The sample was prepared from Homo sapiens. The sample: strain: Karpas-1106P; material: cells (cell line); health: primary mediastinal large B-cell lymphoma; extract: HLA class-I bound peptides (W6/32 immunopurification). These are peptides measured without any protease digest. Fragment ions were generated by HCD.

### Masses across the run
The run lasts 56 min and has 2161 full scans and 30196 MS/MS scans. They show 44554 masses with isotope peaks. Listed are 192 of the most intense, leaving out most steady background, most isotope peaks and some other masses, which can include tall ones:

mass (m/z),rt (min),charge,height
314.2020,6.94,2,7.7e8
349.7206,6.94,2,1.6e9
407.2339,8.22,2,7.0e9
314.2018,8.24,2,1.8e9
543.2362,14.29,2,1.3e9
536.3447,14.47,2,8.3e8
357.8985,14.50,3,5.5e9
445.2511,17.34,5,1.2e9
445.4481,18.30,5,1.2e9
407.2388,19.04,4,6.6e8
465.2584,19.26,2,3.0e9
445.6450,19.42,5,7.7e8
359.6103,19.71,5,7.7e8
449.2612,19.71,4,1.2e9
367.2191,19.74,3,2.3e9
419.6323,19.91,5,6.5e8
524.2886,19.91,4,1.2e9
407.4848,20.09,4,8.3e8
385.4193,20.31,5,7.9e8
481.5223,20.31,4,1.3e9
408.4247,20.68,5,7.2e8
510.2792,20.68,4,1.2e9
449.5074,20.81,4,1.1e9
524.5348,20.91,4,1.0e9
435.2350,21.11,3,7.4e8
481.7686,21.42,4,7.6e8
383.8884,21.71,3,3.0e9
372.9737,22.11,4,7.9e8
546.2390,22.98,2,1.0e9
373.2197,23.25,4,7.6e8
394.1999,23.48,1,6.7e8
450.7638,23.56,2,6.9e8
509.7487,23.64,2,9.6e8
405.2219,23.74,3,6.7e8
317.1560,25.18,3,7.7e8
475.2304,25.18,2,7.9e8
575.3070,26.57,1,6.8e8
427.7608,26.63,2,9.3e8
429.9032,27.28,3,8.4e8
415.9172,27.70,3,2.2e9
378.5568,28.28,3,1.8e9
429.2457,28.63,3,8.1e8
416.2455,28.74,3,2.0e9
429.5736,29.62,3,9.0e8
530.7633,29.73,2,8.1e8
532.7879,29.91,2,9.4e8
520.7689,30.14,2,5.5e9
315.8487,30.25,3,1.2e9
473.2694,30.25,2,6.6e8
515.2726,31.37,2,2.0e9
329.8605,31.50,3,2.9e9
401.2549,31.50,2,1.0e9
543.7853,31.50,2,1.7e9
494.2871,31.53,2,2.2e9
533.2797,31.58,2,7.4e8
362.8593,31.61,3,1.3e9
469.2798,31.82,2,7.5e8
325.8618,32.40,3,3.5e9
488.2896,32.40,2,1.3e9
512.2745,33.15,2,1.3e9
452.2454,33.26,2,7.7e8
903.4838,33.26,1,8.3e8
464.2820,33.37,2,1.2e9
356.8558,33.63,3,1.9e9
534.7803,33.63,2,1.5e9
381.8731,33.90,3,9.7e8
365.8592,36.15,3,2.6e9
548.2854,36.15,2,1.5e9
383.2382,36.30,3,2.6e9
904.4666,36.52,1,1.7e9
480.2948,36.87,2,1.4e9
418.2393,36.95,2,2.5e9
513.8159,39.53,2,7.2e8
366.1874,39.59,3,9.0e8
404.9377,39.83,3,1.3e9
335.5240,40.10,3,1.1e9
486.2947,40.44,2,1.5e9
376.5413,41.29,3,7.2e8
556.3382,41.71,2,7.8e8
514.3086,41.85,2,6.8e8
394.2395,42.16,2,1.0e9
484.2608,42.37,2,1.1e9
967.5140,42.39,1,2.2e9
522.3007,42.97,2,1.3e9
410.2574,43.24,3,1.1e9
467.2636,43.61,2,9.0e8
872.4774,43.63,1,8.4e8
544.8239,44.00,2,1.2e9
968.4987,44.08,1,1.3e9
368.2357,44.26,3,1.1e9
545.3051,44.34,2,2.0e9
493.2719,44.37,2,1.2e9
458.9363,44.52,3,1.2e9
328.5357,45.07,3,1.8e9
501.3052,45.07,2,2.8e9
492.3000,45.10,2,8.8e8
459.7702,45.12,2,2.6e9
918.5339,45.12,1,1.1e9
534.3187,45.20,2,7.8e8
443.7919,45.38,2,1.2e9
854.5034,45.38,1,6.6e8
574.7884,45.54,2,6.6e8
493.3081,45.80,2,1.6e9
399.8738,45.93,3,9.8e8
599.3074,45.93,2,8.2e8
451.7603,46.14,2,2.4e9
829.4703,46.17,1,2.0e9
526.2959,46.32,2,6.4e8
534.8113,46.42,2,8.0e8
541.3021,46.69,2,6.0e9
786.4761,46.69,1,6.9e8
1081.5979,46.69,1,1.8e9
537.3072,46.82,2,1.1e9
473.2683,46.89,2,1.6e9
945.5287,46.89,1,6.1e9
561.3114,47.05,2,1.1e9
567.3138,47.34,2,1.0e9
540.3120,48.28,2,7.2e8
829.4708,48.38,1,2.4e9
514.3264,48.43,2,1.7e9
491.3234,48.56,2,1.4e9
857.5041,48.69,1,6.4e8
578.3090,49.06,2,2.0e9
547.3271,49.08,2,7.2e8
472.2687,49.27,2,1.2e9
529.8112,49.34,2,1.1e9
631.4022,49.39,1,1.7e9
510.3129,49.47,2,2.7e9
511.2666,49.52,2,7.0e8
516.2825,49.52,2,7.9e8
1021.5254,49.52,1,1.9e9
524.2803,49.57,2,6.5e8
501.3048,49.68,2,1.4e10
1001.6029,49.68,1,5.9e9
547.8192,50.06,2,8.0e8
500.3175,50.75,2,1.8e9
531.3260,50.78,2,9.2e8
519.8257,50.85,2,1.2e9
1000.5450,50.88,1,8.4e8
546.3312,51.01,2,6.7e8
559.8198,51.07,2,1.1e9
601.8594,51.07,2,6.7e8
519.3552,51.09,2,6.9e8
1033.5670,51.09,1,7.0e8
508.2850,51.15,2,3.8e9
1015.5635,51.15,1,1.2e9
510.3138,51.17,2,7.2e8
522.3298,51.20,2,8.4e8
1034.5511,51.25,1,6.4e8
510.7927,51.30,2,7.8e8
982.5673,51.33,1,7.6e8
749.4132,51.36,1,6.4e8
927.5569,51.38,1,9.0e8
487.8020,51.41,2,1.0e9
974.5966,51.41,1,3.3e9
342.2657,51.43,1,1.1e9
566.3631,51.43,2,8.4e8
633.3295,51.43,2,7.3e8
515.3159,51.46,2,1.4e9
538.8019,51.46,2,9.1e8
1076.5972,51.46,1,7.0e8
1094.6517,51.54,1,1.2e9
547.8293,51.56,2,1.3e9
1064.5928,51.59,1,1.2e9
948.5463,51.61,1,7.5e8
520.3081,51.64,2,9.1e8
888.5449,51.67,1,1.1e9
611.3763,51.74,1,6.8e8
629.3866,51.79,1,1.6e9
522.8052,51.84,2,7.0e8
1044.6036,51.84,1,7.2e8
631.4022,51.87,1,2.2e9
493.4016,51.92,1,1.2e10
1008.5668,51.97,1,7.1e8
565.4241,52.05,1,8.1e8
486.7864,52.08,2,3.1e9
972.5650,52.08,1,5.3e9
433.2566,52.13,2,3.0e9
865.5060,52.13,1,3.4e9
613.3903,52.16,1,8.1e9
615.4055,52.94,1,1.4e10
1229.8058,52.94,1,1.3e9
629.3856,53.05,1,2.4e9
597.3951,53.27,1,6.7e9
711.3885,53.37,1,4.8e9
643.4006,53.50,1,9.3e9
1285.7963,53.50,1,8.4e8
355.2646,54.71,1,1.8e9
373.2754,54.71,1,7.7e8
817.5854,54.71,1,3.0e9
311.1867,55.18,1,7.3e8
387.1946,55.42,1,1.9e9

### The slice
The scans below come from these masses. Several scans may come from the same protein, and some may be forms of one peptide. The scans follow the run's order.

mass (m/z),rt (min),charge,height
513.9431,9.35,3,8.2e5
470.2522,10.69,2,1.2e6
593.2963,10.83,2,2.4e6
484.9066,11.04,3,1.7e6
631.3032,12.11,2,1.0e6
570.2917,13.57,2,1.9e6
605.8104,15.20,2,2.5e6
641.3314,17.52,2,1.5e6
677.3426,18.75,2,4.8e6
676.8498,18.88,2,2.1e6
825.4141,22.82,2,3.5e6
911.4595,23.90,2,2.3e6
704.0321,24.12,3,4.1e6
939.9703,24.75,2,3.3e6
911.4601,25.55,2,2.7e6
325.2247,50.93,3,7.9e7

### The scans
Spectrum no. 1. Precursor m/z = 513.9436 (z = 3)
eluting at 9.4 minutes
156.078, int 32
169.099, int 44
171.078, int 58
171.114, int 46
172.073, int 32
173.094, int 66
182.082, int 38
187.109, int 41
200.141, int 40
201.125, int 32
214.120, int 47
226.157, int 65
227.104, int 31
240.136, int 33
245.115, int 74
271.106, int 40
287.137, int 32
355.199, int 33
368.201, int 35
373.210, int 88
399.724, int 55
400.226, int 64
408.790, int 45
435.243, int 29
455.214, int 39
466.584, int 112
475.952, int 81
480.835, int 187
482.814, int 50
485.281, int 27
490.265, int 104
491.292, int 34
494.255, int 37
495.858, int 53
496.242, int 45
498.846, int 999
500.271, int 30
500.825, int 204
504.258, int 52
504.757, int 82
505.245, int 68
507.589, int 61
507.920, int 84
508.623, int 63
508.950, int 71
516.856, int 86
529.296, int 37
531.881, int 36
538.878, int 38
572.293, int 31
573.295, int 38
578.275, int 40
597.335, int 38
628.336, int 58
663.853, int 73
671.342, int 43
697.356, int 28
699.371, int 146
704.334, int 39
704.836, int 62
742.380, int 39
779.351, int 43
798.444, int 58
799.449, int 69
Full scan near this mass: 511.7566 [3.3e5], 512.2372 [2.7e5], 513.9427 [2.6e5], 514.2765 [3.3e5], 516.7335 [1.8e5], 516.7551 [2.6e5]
Best candidate: AAAAKEEAPKAEPEK (prob. 99%)
Source protein: Brain acid soluble protein 1 (BASP1, P80723)
Labelled peaks: 187.109 is y3^2, 214.120 is b3, 355.199 is y3-H2O, 373.210 is y3, 399.724 is y7^2, 435.243 is y8^2, 466.584 is y13^3, 490.265 is y14^3, 573.295 is y5, 628.336 is y11^2, 663.853 is y12^2, 671.342 is b7, 697.356 is b14^2, 699.371 is y13^2, 742.380 is b8, 798.444 is y7

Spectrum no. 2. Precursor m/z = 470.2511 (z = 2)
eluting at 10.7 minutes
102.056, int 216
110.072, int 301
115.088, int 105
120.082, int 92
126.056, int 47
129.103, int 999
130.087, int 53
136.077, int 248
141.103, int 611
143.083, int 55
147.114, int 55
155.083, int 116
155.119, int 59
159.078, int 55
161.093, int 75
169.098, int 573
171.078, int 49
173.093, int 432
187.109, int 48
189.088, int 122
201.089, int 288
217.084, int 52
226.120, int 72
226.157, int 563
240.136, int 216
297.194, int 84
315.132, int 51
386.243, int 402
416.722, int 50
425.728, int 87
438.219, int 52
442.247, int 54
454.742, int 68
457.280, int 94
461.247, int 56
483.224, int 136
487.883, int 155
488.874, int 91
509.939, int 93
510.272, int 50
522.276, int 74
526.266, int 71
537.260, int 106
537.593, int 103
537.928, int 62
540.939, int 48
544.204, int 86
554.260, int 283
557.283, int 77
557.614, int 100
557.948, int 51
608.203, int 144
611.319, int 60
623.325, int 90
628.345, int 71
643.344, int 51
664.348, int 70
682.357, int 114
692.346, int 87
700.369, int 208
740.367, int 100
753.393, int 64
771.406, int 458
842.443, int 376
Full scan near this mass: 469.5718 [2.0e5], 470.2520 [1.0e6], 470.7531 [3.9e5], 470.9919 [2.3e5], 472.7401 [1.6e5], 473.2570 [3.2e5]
Best candidate: PAAGGEAPKAA (prob. 99%)
Source protein: Brain acid soluble protein 1 (BASP1, P80723)
Labelled peaks: 102.056 is E immonium, 141.103 is a2, 143.083 is y2-H2O, 161.093 is y2, 169.098 is b2, 240.136 is b3, 297.194 is int(APK), 315.132 is int(AGGE), 386.243 is y4, 416.722 is b10-H2O^2, 425.728 is b10^2, 457.280 is y5, 461.247 is precursor-H2O^2, 483.224 is b6, 526.266 is a7, 554.260 is b7, 643.344 is y7, 682.357 is y8-H2O, 700.369 is y8, 753.393 is y9-H2O, 771.406 is y9, 842.443 is y10

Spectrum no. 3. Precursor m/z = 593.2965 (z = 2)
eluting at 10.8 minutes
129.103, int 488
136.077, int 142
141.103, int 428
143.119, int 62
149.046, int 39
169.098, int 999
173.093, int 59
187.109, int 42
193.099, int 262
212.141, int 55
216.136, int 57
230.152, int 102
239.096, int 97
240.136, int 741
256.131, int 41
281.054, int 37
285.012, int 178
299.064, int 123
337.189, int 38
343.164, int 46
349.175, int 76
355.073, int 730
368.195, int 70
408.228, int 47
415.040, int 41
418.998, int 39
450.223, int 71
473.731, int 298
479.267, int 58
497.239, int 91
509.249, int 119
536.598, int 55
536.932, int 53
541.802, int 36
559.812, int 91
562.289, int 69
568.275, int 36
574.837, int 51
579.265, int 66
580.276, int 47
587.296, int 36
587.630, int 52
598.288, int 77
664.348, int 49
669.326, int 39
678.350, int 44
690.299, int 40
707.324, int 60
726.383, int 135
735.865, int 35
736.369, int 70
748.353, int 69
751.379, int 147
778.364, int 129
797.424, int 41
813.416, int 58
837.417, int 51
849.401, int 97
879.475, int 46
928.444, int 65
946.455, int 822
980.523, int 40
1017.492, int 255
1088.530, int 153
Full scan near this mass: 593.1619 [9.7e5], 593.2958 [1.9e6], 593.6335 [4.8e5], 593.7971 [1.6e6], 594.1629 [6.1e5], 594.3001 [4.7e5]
Best candidate: PAAPAAQETKSD (prob. 99%)
Source protein: Brain acid soluble protein 1 (BASP1, P80723)
Labelled peaks: 141.103 is a2, 169.098 is b2, 212.141 is a3, 216.136 is int(KS), 230.152 is int(TK), 240.136 is b3, 337.189 is b4, 349.175 is y3, 368.195 is int(PAAQ), 408.228 is b5, 450.223 is y4, 473.731 is y9^2, 479.267 is b6, 497.239 is int(PAAQE), 509.249 is y10^2, 579.265 is y5, 598.288 is int(PAAQET), 690.299 is y6-NH3, 707.324 is y6, 736.369 is b8, 778.364 is y7, 837.417 is b9, 849.401 is y8, 928.444 is y9-H2O, 946.455 is y9, 1017.492 is y10, 1088.530 is y11

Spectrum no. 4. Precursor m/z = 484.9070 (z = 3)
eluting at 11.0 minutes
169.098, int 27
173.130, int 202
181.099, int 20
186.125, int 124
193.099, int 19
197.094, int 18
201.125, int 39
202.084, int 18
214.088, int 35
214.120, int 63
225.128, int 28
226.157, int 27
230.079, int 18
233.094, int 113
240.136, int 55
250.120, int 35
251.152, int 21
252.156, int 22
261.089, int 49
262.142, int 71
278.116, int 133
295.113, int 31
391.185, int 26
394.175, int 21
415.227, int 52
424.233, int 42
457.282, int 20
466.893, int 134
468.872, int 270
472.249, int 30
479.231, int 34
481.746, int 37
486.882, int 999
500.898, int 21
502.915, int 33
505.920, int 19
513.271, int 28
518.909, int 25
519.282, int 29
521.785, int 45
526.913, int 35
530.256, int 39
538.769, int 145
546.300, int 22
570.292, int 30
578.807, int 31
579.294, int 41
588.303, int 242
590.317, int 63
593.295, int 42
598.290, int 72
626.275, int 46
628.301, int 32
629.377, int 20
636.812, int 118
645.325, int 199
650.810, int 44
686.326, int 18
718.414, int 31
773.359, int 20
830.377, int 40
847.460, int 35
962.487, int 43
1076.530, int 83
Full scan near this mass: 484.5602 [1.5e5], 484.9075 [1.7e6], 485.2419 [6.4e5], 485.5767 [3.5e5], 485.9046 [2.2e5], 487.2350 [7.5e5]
Best candidate: YNVNDEKAKEKD (prob. 99%)
Source protein: Brain acid soluble protein 1 (BASP1, P80723)
Labelled peaks: 250.120 is a2, 261.089 is b2-NH3, 262.142 is y2, 278.116 is b2, 391.185 is y3, 415.227 is y7-H2O^2, 424.233 is y7^2, 457.282 is int(EKAK), 479.231 is precursor-NH3^3, 481.746 is y8^2, 519.282 is y4, 530.256 is y9-NH3^2, 538.769 is y9^2, 579.294 is y10-H2O^2, 588.303 is y10^2, 590.317 is y5, 636.812 is y11-NH3^2, 645.325 is y11^2, 718.414 is y6, 847.460 is y7, 962.487 is y8, 1076.530 is y9

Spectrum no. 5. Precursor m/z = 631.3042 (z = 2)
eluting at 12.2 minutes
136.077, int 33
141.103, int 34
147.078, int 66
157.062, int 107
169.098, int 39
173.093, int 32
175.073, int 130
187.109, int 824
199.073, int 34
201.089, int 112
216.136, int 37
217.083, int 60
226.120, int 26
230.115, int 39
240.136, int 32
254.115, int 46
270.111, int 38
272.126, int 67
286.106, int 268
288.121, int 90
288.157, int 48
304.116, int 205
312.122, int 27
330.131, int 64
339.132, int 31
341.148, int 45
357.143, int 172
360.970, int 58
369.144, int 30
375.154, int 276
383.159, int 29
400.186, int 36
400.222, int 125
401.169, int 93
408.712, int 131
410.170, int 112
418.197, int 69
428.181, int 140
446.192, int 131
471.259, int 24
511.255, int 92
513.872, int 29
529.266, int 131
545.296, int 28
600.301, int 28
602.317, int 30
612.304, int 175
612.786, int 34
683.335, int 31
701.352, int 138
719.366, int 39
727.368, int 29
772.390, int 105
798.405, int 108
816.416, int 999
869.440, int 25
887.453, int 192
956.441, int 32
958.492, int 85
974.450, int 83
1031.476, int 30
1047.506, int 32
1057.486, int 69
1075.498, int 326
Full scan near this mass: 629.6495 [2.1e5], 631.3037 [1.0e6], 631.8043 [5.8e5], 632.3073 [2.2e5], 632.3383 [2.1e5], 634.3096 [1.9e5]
Best candidate: SSEAAPSSKETPA (prob. 99%)
Source protein: Brain acid soluble protein 1 (BASP1, P80723)
Labelled peaks: 147.078 is a2, 157.062 is b2-H2O, 169.098 is y2-H2O, 173.093 is int(EA-CO), 175.073 is b2, 187.109 is y2, 199.073 is int(SE-H2O), 201.089 is int(EA), 216.136 is int(SK), 217.083 is int(SE), 240.136 is int(AAP), 254.115 is int(EAA-H2O), 270.111 is int(SEA-H2O), 272.126 is int(EAA), 286.106 is b3-H2O, 288.121 is int(SEA), 288.157 is y3, 304.116 is b3, 357.143 is b4-H2O, 375.154 is b4, 400.222 is int(PSSK), 408.712 is y8^2, 418.197 is a5, 428.181 is b5-H2O, 446.192 is b5, 529.266 is int(PSSKE), 545.296 is y5, 701.352 is y7-H2O, 719.366 is y7, 798.405 is y8-H2O, 816.416 is y8, 869.440 is y9-H2O, 887.453 is y9, 956.441 is b10-H2O, 958.492 is y10, 974.450 is b10, 1047.506 is a11, 1057.486 is b11-H2O, 1075.498 is b11

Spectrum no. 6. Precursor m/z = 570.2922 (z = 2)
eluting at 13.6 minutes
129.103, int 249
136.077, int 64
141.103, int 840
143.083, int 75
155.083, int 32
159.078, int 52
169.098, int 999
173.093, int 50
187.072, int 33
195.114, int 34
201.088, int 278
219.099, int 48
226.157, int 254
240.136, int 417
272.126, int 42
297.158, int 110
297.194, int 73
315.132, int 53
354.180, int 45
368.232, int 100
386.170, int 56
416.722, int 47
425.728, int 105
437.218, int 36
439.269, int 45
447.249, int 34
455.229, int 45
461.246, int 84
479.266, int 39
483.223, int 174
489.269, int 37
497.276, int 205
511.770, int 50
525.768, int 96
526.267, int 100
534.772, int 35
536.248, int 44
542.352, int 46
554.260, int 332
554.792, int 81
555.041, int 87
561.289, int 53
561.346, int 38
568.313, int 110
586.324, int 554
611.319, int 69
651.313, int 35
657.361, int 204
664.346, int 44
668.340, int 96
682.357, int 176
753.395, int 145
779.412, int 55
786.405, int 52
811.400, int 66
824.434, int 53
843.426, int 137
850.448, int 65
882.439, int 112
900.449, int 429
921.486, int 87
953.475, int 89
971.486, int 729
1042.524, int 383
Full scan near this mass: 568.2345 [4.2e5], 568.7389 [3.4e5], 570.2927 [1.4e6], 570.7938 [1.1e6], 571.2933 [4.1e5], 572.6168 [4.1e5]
Against scan 2, the neutral mass is about 200.08 Da heavier. Recurring here: that scan's b2, b3, b6, b7 and b10^2. Moved by the same mass: that scan's y4 to 586.324 (y6 here), y5 to 657.361 (y7 here), y7 to 843.426 (y9 here), y8 to 900.449 (y10 here), y9 to 971.486 (y11 here).
Best candidate: PAAGGEAPKAAEA (prob. 99%)
Source protein: Brain acid soluble protein 1 (BASP1, P80723)
Labelled peaks: 141.103 is a2, 143.083 is int(AA), 159.078 is int(GE-CO), 169.098 is b2, 187.072 is int(GE), 201.088 is y2-H2O, 219.099 is y2, 226.157 is int(PK), 240.136 is b3, 272.126 is y3-H2O, 297.158 is b4, 297.194 is int(APK), 315.132 is int(AGGE), 354.180 is b5, 368.232 is int(APKA), 416.722 is b10-H2O^2, 425.728 is b10^2, 455.229 is a6, 461.246 is b11^2, 483.223 is b6, 489.269 is y5, 497.276 is int(PKAAE), 525.768 is b12^2, 526.267 is a7, 536.248 is b7-H2O, 554.260 is b7, 561.289 is precursor-H2O^2, 568.313 is y6-H2O, 586.324 is y6, 651.313 is b8, 657.361 is y7, 779.412 is b9, 786.405 is y8, 843.426 is y9, 850.448 is b10, 882.439 is y10-H2O, 900.449 is y10, 921.486 is b11, 953.475 is y11-H2O, 971.486 is y11, 1042.524 is y12

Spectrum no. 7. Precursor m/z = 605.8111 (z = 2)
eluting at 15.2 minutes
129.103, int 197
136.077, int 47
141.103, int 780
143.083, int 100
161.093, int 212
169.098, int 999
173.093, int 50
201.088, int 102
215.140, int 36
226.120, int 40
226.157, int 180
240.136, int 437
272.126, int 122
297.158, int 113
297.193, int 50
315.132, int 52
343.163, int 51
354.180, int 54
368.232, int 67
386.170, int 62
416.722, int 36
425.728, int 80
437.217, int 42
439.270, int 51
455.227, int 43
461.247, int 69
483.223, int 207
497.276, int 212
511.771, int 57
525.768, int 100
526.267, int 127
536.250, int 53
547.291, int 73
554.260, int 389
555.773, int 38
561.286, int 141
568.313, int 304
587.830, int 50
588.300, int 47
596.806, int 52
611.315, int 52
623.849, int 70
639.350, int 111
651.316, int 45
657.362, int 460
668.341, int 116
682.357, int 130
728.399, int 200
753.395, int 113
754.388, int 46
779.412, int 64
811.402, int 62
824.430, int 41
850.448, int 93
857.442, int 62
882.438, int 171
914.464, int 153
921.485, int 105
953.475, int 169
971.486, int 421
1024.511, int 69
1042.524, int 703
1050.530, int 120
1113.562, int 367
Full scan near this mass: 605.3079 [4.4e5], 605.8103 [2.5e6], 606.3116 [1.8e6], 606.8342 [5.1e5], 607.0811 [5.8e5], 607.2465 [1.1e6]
Relative to scan 6, this peptide measures about 71.04 Da heavier. Shared peaks include scan 6's b7, b8, b9, b10, b10^2, b11, b11^2 and b12^2. Moved by the same mass: scan 6's y6 to 657.362 (y7 here), y7 to 728.399 (y8 here), y8 to 857.442 (y9 here), y9 to 914.464 (y10 here), y10 to 971.486 (y11 here).
Best candidate: PAAGGEAPKAAEAA (prob. 99%)
Source protein: Brain acid soluble protein 1 (BASP1, P80723)
Labelled peaks: 141.103 is a2, 143.083 is y2-H2O, 161.093 is y2, 169.098 is b2, 173.093 is int(EA-CO), 201.088 is int(EA), 226.157 is int(PK), 240.136 is b3, 272.126 is y3-H2O, 297.158 is b4, 297.193 is int(APK), 315.132 is int(AGGE), 343.163 is y4-H2O, 354.180 is b5, 368.232 is int(APKA), 416.722 is b10-H2O^2, 425.728 is b10^2, 455.227 is a6, 461.247 is b11^2, 483.223 is b6, 497.276 is int(PKAAE), 525.768 is b12^2, 526.267 is a7, 536.250 is b7-H2O, 554.260 is b7, 561.286 is b13^2, 568.313 is int(PKAAEA), 596.806 is precursor-H2O^2, 639.350 is y7-H2O, 651.316 is b8, 657.362 is y7, 728.399 is y8, 779.412 is b9, 850.448 is b10, 857.442 is y9, 914.464 is y10, 921.485 is b11, 953.475 is y11-H2O, 971.486 is y11, 1024.511 is y12-H2O, 1042.524 is y12, 1050.530 is b12, 1113.562 is y13

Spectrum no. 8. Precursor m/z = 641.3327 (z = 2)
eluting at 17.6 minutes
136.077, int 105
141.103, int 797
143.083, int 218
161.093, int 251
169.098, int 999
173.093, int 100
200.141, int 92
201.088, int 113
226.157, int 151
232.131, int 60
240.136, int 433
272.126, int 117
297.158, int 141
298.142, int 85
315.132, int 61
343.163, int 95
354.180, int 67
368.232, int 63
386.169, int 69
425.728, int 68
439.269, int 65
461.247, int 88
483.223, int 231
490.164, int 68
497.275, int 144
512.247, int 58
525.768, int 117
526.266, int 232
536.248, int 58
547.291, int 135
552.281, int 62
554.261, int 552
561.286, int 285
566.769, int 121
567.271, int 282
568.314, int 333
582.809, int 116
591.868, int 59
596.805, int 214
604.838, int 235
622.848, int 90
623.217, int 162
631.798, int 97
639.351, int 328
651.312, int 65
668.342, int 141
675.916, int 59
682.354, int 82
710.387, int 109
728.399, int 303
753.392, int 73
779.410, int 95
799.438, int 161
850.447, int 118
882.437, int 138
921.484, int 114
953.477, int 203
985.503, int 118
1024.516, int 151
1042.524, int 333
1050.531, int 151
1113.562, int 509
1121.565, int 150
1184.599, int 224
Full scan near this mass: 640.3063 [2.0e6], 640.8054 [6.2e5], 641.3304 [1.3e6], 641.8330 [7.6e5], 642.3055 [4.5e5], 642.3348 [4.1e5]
Against scan 7, this peptide measures about 71.04 Da heavier. Shared peaks include scan 7's b10, b10^2, b11, b11^2, b12, b12^2, b13^2 and y2. Shifted by that mass: that scan's y7 to 728.399 (y8 here), y8 to 799.438 (y9 here), y10 to 985.503 (y11 here), y11 to 1042.524 (y12 here), y12 to 1113.562 (y13 here).
Best candidate: PAAGGEAPKAAEAAA (prob. 99%)
Source protein: Brain acid soluble protein 1 (BASP1, P80723)
Labelled peaks: 141.103 is a2, 143.083 is y2-H2O, 161.093 is y2, 169.098 is b2, 173.093 is int(EA-CO), 200.141 is int(KA), 201.088 is int(EA), 226.157 is int(PK), 232.131 is y3, 240.136 is b3, 272.126 is int(AAE), 297.158 is b4, 298.142 is int(EAP), 315.132 is int(AGGE), 343.163 is y4-H2O, 354.180 is b5, 368.232 is int(APKA), 425.728 is b10^2, 461.247 is b11^2, 483.223 is b6, 497.275 is int(PKAAE), 525.768 is b12^2, 526.266 is a7, 536.248 is b7-H2O, 552.281 is b13-H2O^2, 554.261 is b7, 561.286 is b13^2, 568.314 is int(PKAAEA), 596.805 is b14^2, 651.312 is b8, 710.387 is y8-H2O, 728.399 is y8, 779.410 is b9, 799.438 is y9, 850.447 is b10, 921.484 is b11, 985.503 is y11, 1024.516 is y12-H2O, 1042.524 is y12, 1050.531 is b12, 1113.562 is y13, 1121.565 is b13, 1184.599 is y14

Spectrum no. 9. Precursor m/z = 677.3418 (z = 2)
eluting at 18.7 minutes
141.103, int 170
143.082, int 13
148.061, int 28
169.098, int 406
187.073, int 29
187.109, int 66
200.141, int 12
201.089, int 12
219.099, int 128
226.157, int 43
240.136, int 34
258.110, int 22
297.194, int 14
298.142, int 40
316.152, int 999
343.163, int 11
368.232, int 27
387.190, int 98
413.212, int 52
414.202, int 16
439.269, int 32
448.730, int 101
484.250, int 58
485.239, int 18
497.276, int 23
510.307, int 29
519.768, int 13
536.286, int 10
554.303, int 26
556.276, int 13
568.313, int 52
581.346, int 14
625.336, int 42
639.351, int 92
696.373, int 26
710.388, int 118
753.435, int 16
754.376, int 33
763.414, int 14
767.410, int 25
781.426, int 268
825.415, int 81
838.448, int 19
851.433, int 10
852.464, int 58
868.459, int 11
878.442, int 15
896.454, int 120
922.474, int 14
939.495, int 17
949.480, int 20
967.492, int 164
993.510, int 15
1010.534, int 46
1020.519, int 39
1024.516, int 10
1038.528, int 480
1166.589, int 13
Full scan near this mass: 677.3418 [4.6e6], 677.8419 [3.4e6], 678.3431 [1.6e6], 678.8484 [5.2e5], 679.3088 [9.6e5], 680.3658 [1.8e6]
Best candidate: GEAPKAAEAAAAPAE (prob. 99%)
Source protein: Brain acid soluble protein 1 (BASP1, P80723)
Labelled peaks: 141.103 is int(AP-CO), 143.082 is int(AA), 148.061 is y1, 169.098 is int(AP), 187.073 is b2, 200.141 is int(KA), 201.089 is y2-H2O, 219.099 is y2, 226.157 is int(PK), 240.136 is int(AAP), 258.110 is b3, 297.194 is int(APK), 298.142 is y3-H2O, 316.152 is y3, 343.163 is int(AAEA), 368.232 is int(APKA), 387.190 is y4, 413.212 is b9^2, 448.730 is b10^2, 484.250 is b11^2, 497.276 is int(PKAAE), 519.768 is b12^2, 536.286 is b6-H2O, 554.303 is b6, 568.313 is int(PKAAEA), 625.336 is b7, 754.376 is b8, 825.415 is b9, 868.459 is a10, 878.442 is b10-H2O, 896.454 is b10, 939.495 is a11, 949.480 is b11-H2O, 967.492 is b11, 1010.534 is a12, 1020.519 is b12-H2O, 1038.528 is b12

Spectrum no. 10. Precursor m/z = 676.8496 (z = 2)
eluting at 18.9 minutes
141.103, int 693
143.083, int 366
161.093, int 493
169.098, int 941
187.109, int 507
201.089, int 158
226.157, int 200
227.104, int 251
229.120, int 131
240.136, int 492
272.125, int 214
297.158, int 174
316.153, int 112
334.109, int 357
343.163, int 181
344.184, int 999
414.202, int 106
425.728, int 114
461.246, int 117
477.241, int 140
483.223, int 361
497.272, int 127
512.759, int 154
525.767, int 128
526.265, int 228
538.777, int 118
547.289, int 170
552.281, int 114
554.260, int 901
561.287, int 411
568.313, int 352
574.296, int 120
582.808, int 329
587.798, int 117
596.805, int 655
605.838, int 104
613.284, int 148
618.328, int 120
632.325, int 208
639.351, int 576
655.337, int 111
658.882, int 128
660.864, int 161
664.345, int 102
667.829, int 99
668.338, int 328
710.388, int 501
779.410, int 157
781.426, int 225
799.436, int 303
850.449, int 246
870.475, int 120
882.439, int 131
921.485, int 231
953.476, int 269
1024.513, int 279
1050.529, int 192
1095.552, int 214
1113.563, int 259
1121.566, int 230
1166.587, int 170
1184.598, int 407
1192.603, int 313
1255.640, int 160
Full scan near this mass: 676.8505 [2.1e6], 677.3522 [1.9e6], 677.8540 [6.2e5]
Against scan 8, the neutral mass is about 71.03 Da heavier. The peaks in common include scan 8's b11, b11^2, b12, b12^2, b13, b13^2, b14^2 and y2. Moved by the same mass: that scan's y8 to 799.436 (y9 here), y9 to 870.475 (y10 here), y12 to 1113.563 (y13 here), y13 to 1184.598 (y14 here), y14 to 1255.640 (y15 here).
Best candidate: PAAGGEAPKAAEAAAA (prob. 99%)
Source protein: Brain acid soluble protein 1 (BASP1, P80723)
Labelled peaks: 141.103 is a2, 143.083 is y2-H2O, 161.093 is y2, 169.098 is b2, 201.089 is int(EA), 226.157 is int(PK), 240.136 is b3, 272.125 is int(AAE), 297.158 is b4, 343.163 is int(AAEA), 414.202 is y5-H2O, 425.728 is b10^2, 461.246 is b11^2, 483.223 is b6, 497.272 is int(PKAAE), 525.767 is b12^2, 526.265 is a7, 552.281 is b13-H2O^2, 554.260 is b7, 561.287 is b13^2, 568.313 is int(PKAAEA), 587.798 is b14-H2O^2, 596.805 is b14^2, 632.325 is b15^2, 668.338 is precursor-NH3^2, 779.410 is b9, 781.426 is y9-H2O, 799.436 is y9, 850.449 is b10, 870.475 is y10, 921.485 is b11, 1050.529 is b12, 1095.552 is y13-H2O, 1113.563 is y13, 1121.566 is b13, 1166.587 is y14-H2O, 1184.598 is y14, 1192.603 is b14, 1255.640 is y15

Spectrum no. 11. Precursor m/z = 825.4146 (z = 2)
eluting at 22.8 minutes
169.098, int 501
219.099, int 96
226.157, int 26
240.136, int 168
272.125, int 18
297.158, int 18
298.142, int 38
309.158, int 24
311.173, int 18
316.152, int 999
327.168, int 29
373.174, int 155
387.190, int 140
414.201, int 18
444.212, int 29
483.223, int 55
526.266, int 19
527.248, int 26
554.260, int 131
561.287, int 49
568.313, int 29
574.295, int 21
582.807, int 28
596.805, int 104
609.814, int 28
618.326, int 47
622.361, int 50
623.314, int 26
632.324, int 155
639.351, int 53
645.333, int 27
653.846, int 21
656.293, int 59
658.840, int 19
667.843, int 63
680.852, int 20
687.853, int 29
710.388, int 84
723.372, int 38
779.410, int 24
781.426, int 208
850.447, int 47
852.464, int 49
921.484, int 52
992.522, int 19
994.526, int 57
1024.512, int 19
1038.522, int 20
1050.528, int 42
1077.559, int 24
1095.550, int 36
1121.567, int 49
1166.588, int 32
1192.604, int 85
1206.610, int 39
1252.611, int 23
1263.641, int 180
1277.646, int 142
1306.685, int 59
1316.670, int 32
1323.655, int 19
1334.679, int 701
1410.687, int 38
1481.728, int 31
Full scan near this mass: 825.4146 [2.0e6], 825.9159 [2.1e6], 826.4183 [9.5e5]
Compared with scan 9, this peptide measures about 296.15 Da heavier. The peaks in common include scan 9's y2, y3 and y4. Shifted by that mass: scan 9's b2 to 483.223 (b6 here), b3 to 554.260 (b7 here), b6 to 850.447 (b10 here), b7 to 921.484 (b11 here), b8 to 1050.528 (b12 here).
Best candidate: PAAGGEAPKAAEAAAAPAE (prob. 99%)
Source protein: Brain acid soluble protein 1 (BASP1, P80723)
Labelled peaks: 169.098 is b2, 219.099 is y2, 226.157 is int(PK), 240.136 is b3, 272.125 is int(AAE), 297.158 is b4, 298.142 is y3-H2O, 311.173 is int(AAAP), 316.152 is y3, 387.190 is y4, 483.223 is b6, 526.266 is a7, 554.260 is b7, 561.287 is b13^2, 568.313 is int(PKAAEA), 596.805 is b14^2, 623.314 is b15-H2O^2, 632.324 is b15^2, 658.840 is b16-H2O^2, 667.843 is b16^2, 779.410 is b9, 850.447 is b10, 921.484 is b11, 1050.528 is b12, 1121.567 is b13, 1192.604 is b14, 1263.641 is b15, 1306.685 is a16, 1316.670 is b16-H2O, 1334.679 is b16, 1410.687 is y16, 1481.728 is y17

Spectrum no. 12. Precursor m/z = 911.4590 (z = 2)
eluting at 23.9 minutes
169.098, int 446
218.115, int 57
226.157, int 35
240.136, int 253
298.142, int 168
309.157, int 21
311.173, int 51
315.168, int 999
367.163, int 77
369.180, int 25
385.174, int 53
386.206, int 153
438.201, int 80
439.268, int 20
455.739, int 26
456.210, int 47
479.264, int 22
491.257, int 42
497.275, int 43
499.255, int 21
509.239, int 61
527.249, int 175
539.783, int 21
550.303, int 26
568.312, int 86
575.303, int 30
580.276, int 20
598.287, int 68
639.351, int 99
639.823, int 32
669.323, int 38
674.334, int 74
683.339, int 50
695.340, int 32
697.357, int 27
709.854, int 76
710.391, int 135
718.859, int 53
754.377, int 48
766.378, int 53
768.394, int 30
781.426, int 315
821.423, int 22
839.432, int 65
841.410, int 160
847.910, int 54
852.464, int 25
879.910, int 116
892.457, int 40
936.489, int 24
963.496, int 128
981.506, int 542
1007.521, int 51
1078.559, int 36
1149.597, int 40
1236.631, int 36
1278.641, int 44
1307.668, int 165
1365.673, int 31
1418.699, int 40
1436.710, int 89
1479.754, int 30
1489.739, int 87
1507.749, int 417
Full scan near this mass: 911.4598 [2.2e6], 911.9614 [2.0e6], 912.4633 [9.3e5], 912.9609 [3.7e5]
Best candidate: EAPKAAEAAAAPAESAAPAAG (prob. 99%)
Source protein: Brain acid soluble protein 1 (BASP1, P80723)
Labelled peaks: 169.098 is int(AP), 218.115 is y3, 226.157 is int(PK), 240.136 is int(AAP), 298.142 is b3, 311.173 is int(AAAP), 315.168 is y4, 369.180 is int(APAE), 385.174 is int(PAES), 386.206 is y5, 455.739 is b10^2, 456.210 is int(PAESA), 479.264 is b5-H2O, 491.257 is b11^2, 497.275 is b5, 527.249 is int(PAESAA), 539.783 is b12^2, 550.303 is b6-H2O, 568.312 is b6, 575.303 is b13^2, 639.823 is b14^2, 674.334 is b15-H2O^2, 683.339 is b15^2, 697.357 is b7, 709.854 is b16-H2O^2, 718.859 is b16^2, 754.377 is b17^2, 768.394 is b8, 821.423 is b9-H2O, 839.432 is b9, 841.410 is y10, 892.457 is b10-H2O, 963.496 is b11-H2O, 981.506 is b11, 1078.559 is b12, 1149.597 is b13, 1278.641 is b14, 1365.673 is b15, 1418.699 is b16-H2O, 1436.710 is b16, 1479.754 is a17, 1489.739 is b17-H2O, 1507.749 is b17

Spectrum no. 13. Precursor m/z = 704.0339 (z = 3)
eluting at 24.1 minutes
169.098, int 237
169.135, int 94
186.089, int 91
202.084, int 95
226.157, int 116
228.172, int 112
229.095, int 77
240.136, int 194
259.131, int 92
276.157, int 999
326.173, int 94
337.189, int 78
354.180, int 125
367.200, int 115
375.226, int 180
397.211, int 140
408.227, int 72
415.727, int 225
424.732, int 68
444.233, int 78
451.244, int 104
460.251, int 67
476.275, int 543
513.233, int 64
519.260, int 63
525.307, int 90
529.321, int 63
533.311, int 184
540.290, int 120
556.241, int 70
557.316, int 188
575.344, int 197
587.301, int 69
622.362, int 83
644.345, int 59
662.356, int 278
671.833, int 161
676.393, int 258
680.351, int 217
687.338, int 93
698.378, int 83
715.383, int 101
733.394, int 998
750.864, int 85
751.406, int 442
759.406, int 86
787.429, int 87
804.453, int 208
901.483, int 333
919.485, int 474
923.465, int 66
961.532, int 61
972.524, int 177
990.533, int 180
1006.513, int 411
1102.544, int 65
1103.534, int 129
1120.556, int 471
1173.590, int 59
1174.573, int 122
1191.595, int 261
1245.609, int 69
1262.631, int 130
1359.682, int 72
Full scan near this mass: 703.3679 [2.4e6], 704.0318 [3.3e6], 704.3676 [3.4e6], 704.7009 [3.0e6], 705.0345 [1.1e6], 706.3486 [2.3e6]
Best candidate: EPKPVEAPAANSDQTVTVKE (prob. 99%)
Source protein: Brain acid soluble protein 1 (BASP1, P80723)
Labelled peaks: 169.098 is b3-H2O^2, 186.089 is int(AN), 202.084 is int(NS), 226.157 is int(PK), 228.172 is int(VK), 240.136 is int(APA), 259.131 is y2-NH3, 276.157 is y2, 326.173 is int(PVE), 337.189 is b3-H2O, 354.180 is int(PAAN), 367.200 is b7-H2O^2, 375.226 is y3, 397.211 is int(PVEA), 415.727 is b8-H2O^2, 424.732 is b8^2, 451.244 is b9-H2O^2, 460.251 is b9^2, 476.275 is y4, 533.311 is b5-H2O, 556.241 is int(PAANSD), 575.344 is y5, 587.301 is b12-H2O^2, 622.362 is int(PKPVEA), 662.356 is b6-H2O, 671.833 is y13-NH3^2, 676.393 is y6, 680.351 is y13^2, 733.394 is b7-H2O, 751.406 is b7, 787.429 is y7-NH3, 804.453 is y7, 901.483 is b9-H2O, 972.524 is b10-H2O, 990.533 is b10, 1006.513 is y9, 1102.544 is y10-H2O, 1103.534 is y10-NH3, 1120.556 is y10, 1173.590 is b12-H2O, 1174.573 is b12-NH3, 1245.609 is y12-NH3, 1262.631 is y12, 1359.682 is y13

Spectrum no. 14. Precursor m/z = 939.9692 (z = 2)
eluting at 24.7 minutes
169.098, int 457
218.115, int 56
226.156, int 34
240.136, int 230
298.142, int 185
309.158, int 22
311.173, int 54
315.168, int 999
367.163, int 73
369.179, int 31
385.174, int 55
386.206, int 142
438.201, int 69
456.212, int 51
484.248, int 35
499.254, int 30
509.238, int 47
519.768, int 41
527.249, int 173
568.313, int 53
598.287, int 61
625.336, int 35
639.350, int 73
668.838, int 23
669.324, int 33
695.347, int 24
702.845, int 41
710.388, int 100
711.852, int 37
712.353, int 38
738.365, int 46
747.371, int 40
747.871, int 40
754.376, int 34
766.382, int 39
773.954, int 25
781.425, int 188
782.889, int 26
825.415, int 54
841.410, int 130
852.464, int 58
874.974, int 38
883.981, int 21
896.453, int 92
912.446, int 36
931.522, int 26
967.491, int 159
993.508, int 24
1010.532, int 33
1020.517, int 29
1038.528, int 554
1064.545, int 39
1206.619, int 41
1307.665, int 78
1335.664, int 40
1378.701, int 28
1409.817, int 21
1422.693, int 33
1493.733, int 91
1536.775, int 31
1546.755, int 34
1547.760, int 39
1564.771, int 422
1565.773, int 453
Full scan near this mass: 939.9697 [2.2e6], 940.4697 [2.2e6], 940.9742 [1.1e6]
Relative to scan 12, the neutral mass is about 57.02 Da heavier. Recurring here: that scan's y3, y4, y5 and y10. Shifted by that mass, divided by the ion's charge: that scan's b6 to 625.336 (b7 here), b7 to 754.376 (b8 here), b8 to 825.415 (b9 here), b9 to 896.453 (b10 here), b10^2 to 484.248 (b11^2 here).
Best candidate: GEAPKAAEAAAAPAESAAPAAG (prob. 99%)
Source protein: Brain acid soluble protein 1 (BASP1, P80723)
Labelled peaks: 169.098 is int(AP), 218.115 is y3, 226.156 is int(PK), 240.136 is int(AAP), 298.142 is int(EAP), 311.173 is int(AAAP), 315.168 is y4, 369.179 is int(APAE), 385.174 is int(PAES), 386.206 is y5, 456.212 is int(PAESA), 484.248 is b11^2, 519.768 is b12^2, 527.249 is int(PAESAA), 568.313 is int(PKAAEA), 625.336 is b7, 702.845 is b16-H2O^2, 711.852 is b16^2, 712.353 is b16^2 iso1, 738.365 is b17-H2O^2, 747.371 is b17^2, 747.871 is b17^2 iso1, 754.376 is b8, 782.889 is b18^2, 825.415 is b9, 841.410 is y10, 896.453 is b10, 912.446 is y11, 967.491 is b11, 1010.532 is a12, 1020.517 is b12-H2O, 1038.528 is b12, 1206.619 is b14, 1307.665 is a15, 1335.664 is b15, 1422.693 is b16, 1493.733 is b17, 1536.775 is a18, 1546.755 is b18-H2O, 1547.760 is b18-H2O iso1, 1564.771 is b18, 1565.773 is b18 iso1

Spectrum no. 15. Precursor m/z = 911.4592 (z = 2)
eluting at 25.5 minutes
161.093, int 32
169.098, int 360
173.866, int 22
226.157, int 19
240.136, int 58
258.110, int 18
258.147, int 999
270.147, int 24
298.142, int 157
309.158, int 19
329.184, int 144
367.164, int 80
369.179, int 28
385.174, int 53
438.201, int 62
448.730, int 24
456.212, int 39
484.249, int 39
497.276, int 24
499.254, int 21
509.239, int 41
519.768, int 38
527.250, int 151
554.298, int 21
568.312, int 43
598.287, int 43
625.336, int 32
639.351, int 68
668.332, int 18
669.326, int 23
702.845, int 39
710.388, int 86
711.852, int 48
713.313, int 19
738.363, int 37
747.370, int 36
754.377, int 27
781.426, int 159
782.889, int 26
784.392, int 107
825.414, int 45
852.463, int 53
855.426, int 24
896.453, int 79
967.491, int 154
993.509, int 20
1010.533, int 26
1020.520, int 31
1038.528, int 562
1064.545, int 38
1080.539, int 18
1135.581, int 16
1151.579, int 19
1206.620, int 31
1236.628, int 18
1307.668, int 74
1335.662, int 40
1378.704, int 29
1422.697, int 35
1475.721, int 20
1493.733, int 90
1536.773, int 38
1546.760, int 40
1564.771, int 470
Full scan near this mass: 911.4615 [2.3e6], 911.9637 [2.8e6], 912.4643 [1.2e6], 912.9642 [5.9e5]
Compared with scan 14, this peptide measures about 57.02 Da lighter. Shared peaks include scan 14's b14, b15, b16, b16^2, b17, b17^2, b18 and b18^2. Shifted by that mass: scan 14's y3 to 161.093 (y2 here), y4 to 258.147 (y3 here), y5 to 329.184 (y4 here), y10 to 784.392 (y9 here), y11 to 855.426 (y10 here).
Best candidate: GEAPKAAEAAAAPAESAAPAA (prob. 99%)
Source protein: Brain acid soluble protein 1 (BASP1, P80723)
Labelled peaks: 161.093 is y2, 169.098 is int(AP), 226.157 is int(PK), 240.136 is y3-H2O, 258.110 is b3, 258.147 is y3, 298.142 is int(EAP), 329.184 is y4, 369.179 is int(APAE), 385.174 is int(PAES), 448.730 is b10^2, 456.212 is int(PAESA), 484.249 is b11^2, 497.276 is int(PKAAE), 519.768 is b12^2, 527.250 is int(PAESAA), 554.298 is b6, 568.312 is int(PKAAEA), 598.287 is y7-H2O, 625.336 is b7, 668.332 is b15^2, 669.326 is y8-H2O, 702.845 is b16-H2O^2, 711.852 is b16^2, 738.363 is b17-H2O^2, 747.370 is b17^2, 754.377 is b8, 782.889 is b18^2, 784.392 is y9, 825.414 is b9, 855.426 is y10, 896.453 is b10, 967.491 is b11, 1010.533 is a12, 1020.520 is b12-H2O, 1038.528 is b12, 1135.581 is b13, 1206.620 is b14, 1307.668 is a15, 1335.662 is b15, 1422.697 is b16, 1475.721 is b17-H2O, 1493.733 is b17, 1536.773 is a18, 1546.760 is b18-H2O, 1564.771 is b18

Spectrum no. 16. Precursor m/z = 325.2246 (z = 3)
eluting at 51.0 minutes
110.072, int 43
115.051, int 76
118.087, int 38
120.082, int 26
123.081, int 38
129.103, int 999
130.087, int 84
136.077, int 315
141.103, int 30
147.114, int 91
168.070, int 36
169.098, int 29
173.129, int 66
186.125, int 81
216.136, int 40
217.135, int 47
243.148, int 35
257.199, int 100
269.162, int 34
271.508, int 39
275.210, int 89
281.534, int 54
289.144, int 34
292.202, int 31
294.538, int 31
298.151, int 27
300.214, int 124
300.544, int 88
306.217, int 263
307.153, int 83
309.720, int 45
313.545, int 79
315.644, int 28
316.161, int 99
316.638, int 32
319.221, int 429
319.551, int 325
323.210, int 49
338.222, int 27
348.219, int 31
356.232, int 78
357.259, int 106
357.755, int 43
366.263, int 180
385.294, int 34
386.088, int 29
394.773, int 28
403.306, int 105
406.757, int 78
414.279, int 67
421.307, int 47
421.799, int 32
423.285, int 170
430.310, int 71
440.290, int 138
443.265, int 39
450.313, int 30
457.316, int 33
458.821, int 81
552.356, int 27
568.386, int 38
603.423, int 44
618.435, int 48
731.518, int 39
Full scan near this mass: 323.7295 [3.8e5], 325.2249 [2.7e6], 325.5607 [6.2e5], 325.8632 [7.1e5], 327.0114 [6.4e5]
Best candidate: GGKLSKKKK (prob. 99%)
Source protein: Brain acid soluble protein 1 (BASP1, P80723)
Labelled peaks: 115.051 is b2, 129.103 is y1-H2O, 130.087 is y1-NH3, 147.114 is y1, 243.148 is b3, 257.199 is y2-H2O, 275.210 is y2, 306.217 is y8^3, 309.720 is y5^2, 319.221 is precursor-H2O^3, 319.551 is precursor-NH3^3, 338.222 is b4-H2O, 356.232 is b4, 357.259 is y6-H2O^2, 366.263 is y6^2, 385.294 is y3-H2O, 403.306 is y3, 414.279 is b8^2, 421.307 is y7-H2O^2, 421.799 is y7-NH3^2, 430.310 is y7^2, 443.265 is b5, 450.313 is y8-NH3^2, 457.316 is int(KLSK), 458.821 is y8^2, 618.435 is y5, 731.518 is y6

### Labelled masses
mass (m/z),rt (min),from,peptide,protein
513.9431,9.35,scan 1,AAAAKEEAPKAEPEK,BASP1
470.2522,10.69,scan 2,PAAGGEAPKAA,BASP1
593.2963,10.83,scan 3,PAAPAAQETKSD,BASP1
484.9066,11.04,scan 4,YNVNDEKAKEKD,BASP1
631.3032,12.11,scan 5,SSEAAPSSKETPA,BASP1
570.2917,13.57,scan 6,PAAGGEAPKAAEA,BASP1
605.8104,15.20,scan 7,PAAGGEAPKAAEAA,BASP1
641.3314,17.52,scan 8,PAAGGEAPKAAEAAA,BASP1
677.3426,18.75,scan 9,GEAPKAAEAAAAPAE,BASP1
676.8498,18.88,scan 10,PAAGGEAPKAAEAAAA,BASP1
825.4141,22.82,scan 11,PAAGGEAPKAAEAAAAPAE,BASP1
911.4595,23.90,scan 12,EAPKAAEAAAAPAESAAPAAG,BASP1
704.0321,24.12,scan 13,EPKPVEAPAANSDQTVTVKE,BASP1
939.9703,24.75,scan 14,GEAPKAAEAAAAPAESAAPAAG,BASP1
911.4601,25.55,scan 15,GEAPKAAEAAAAPAESAAPAA,BASP1
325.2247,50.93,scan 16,GGKLSKKKK,BASP1

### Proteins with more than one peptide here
- Scans 1, 2, 3, 4, 5, 6, 7, 8, 9, 10, 11, 12, 13, 14, 15 and 16: 16 peptides of Brain acid soluble protein 1 (BASP1, P80723). These scans cover residues 2-10, 12-23, 75-89, 113-138, 154-165, 176-188 and 208-227 of its 227 residues.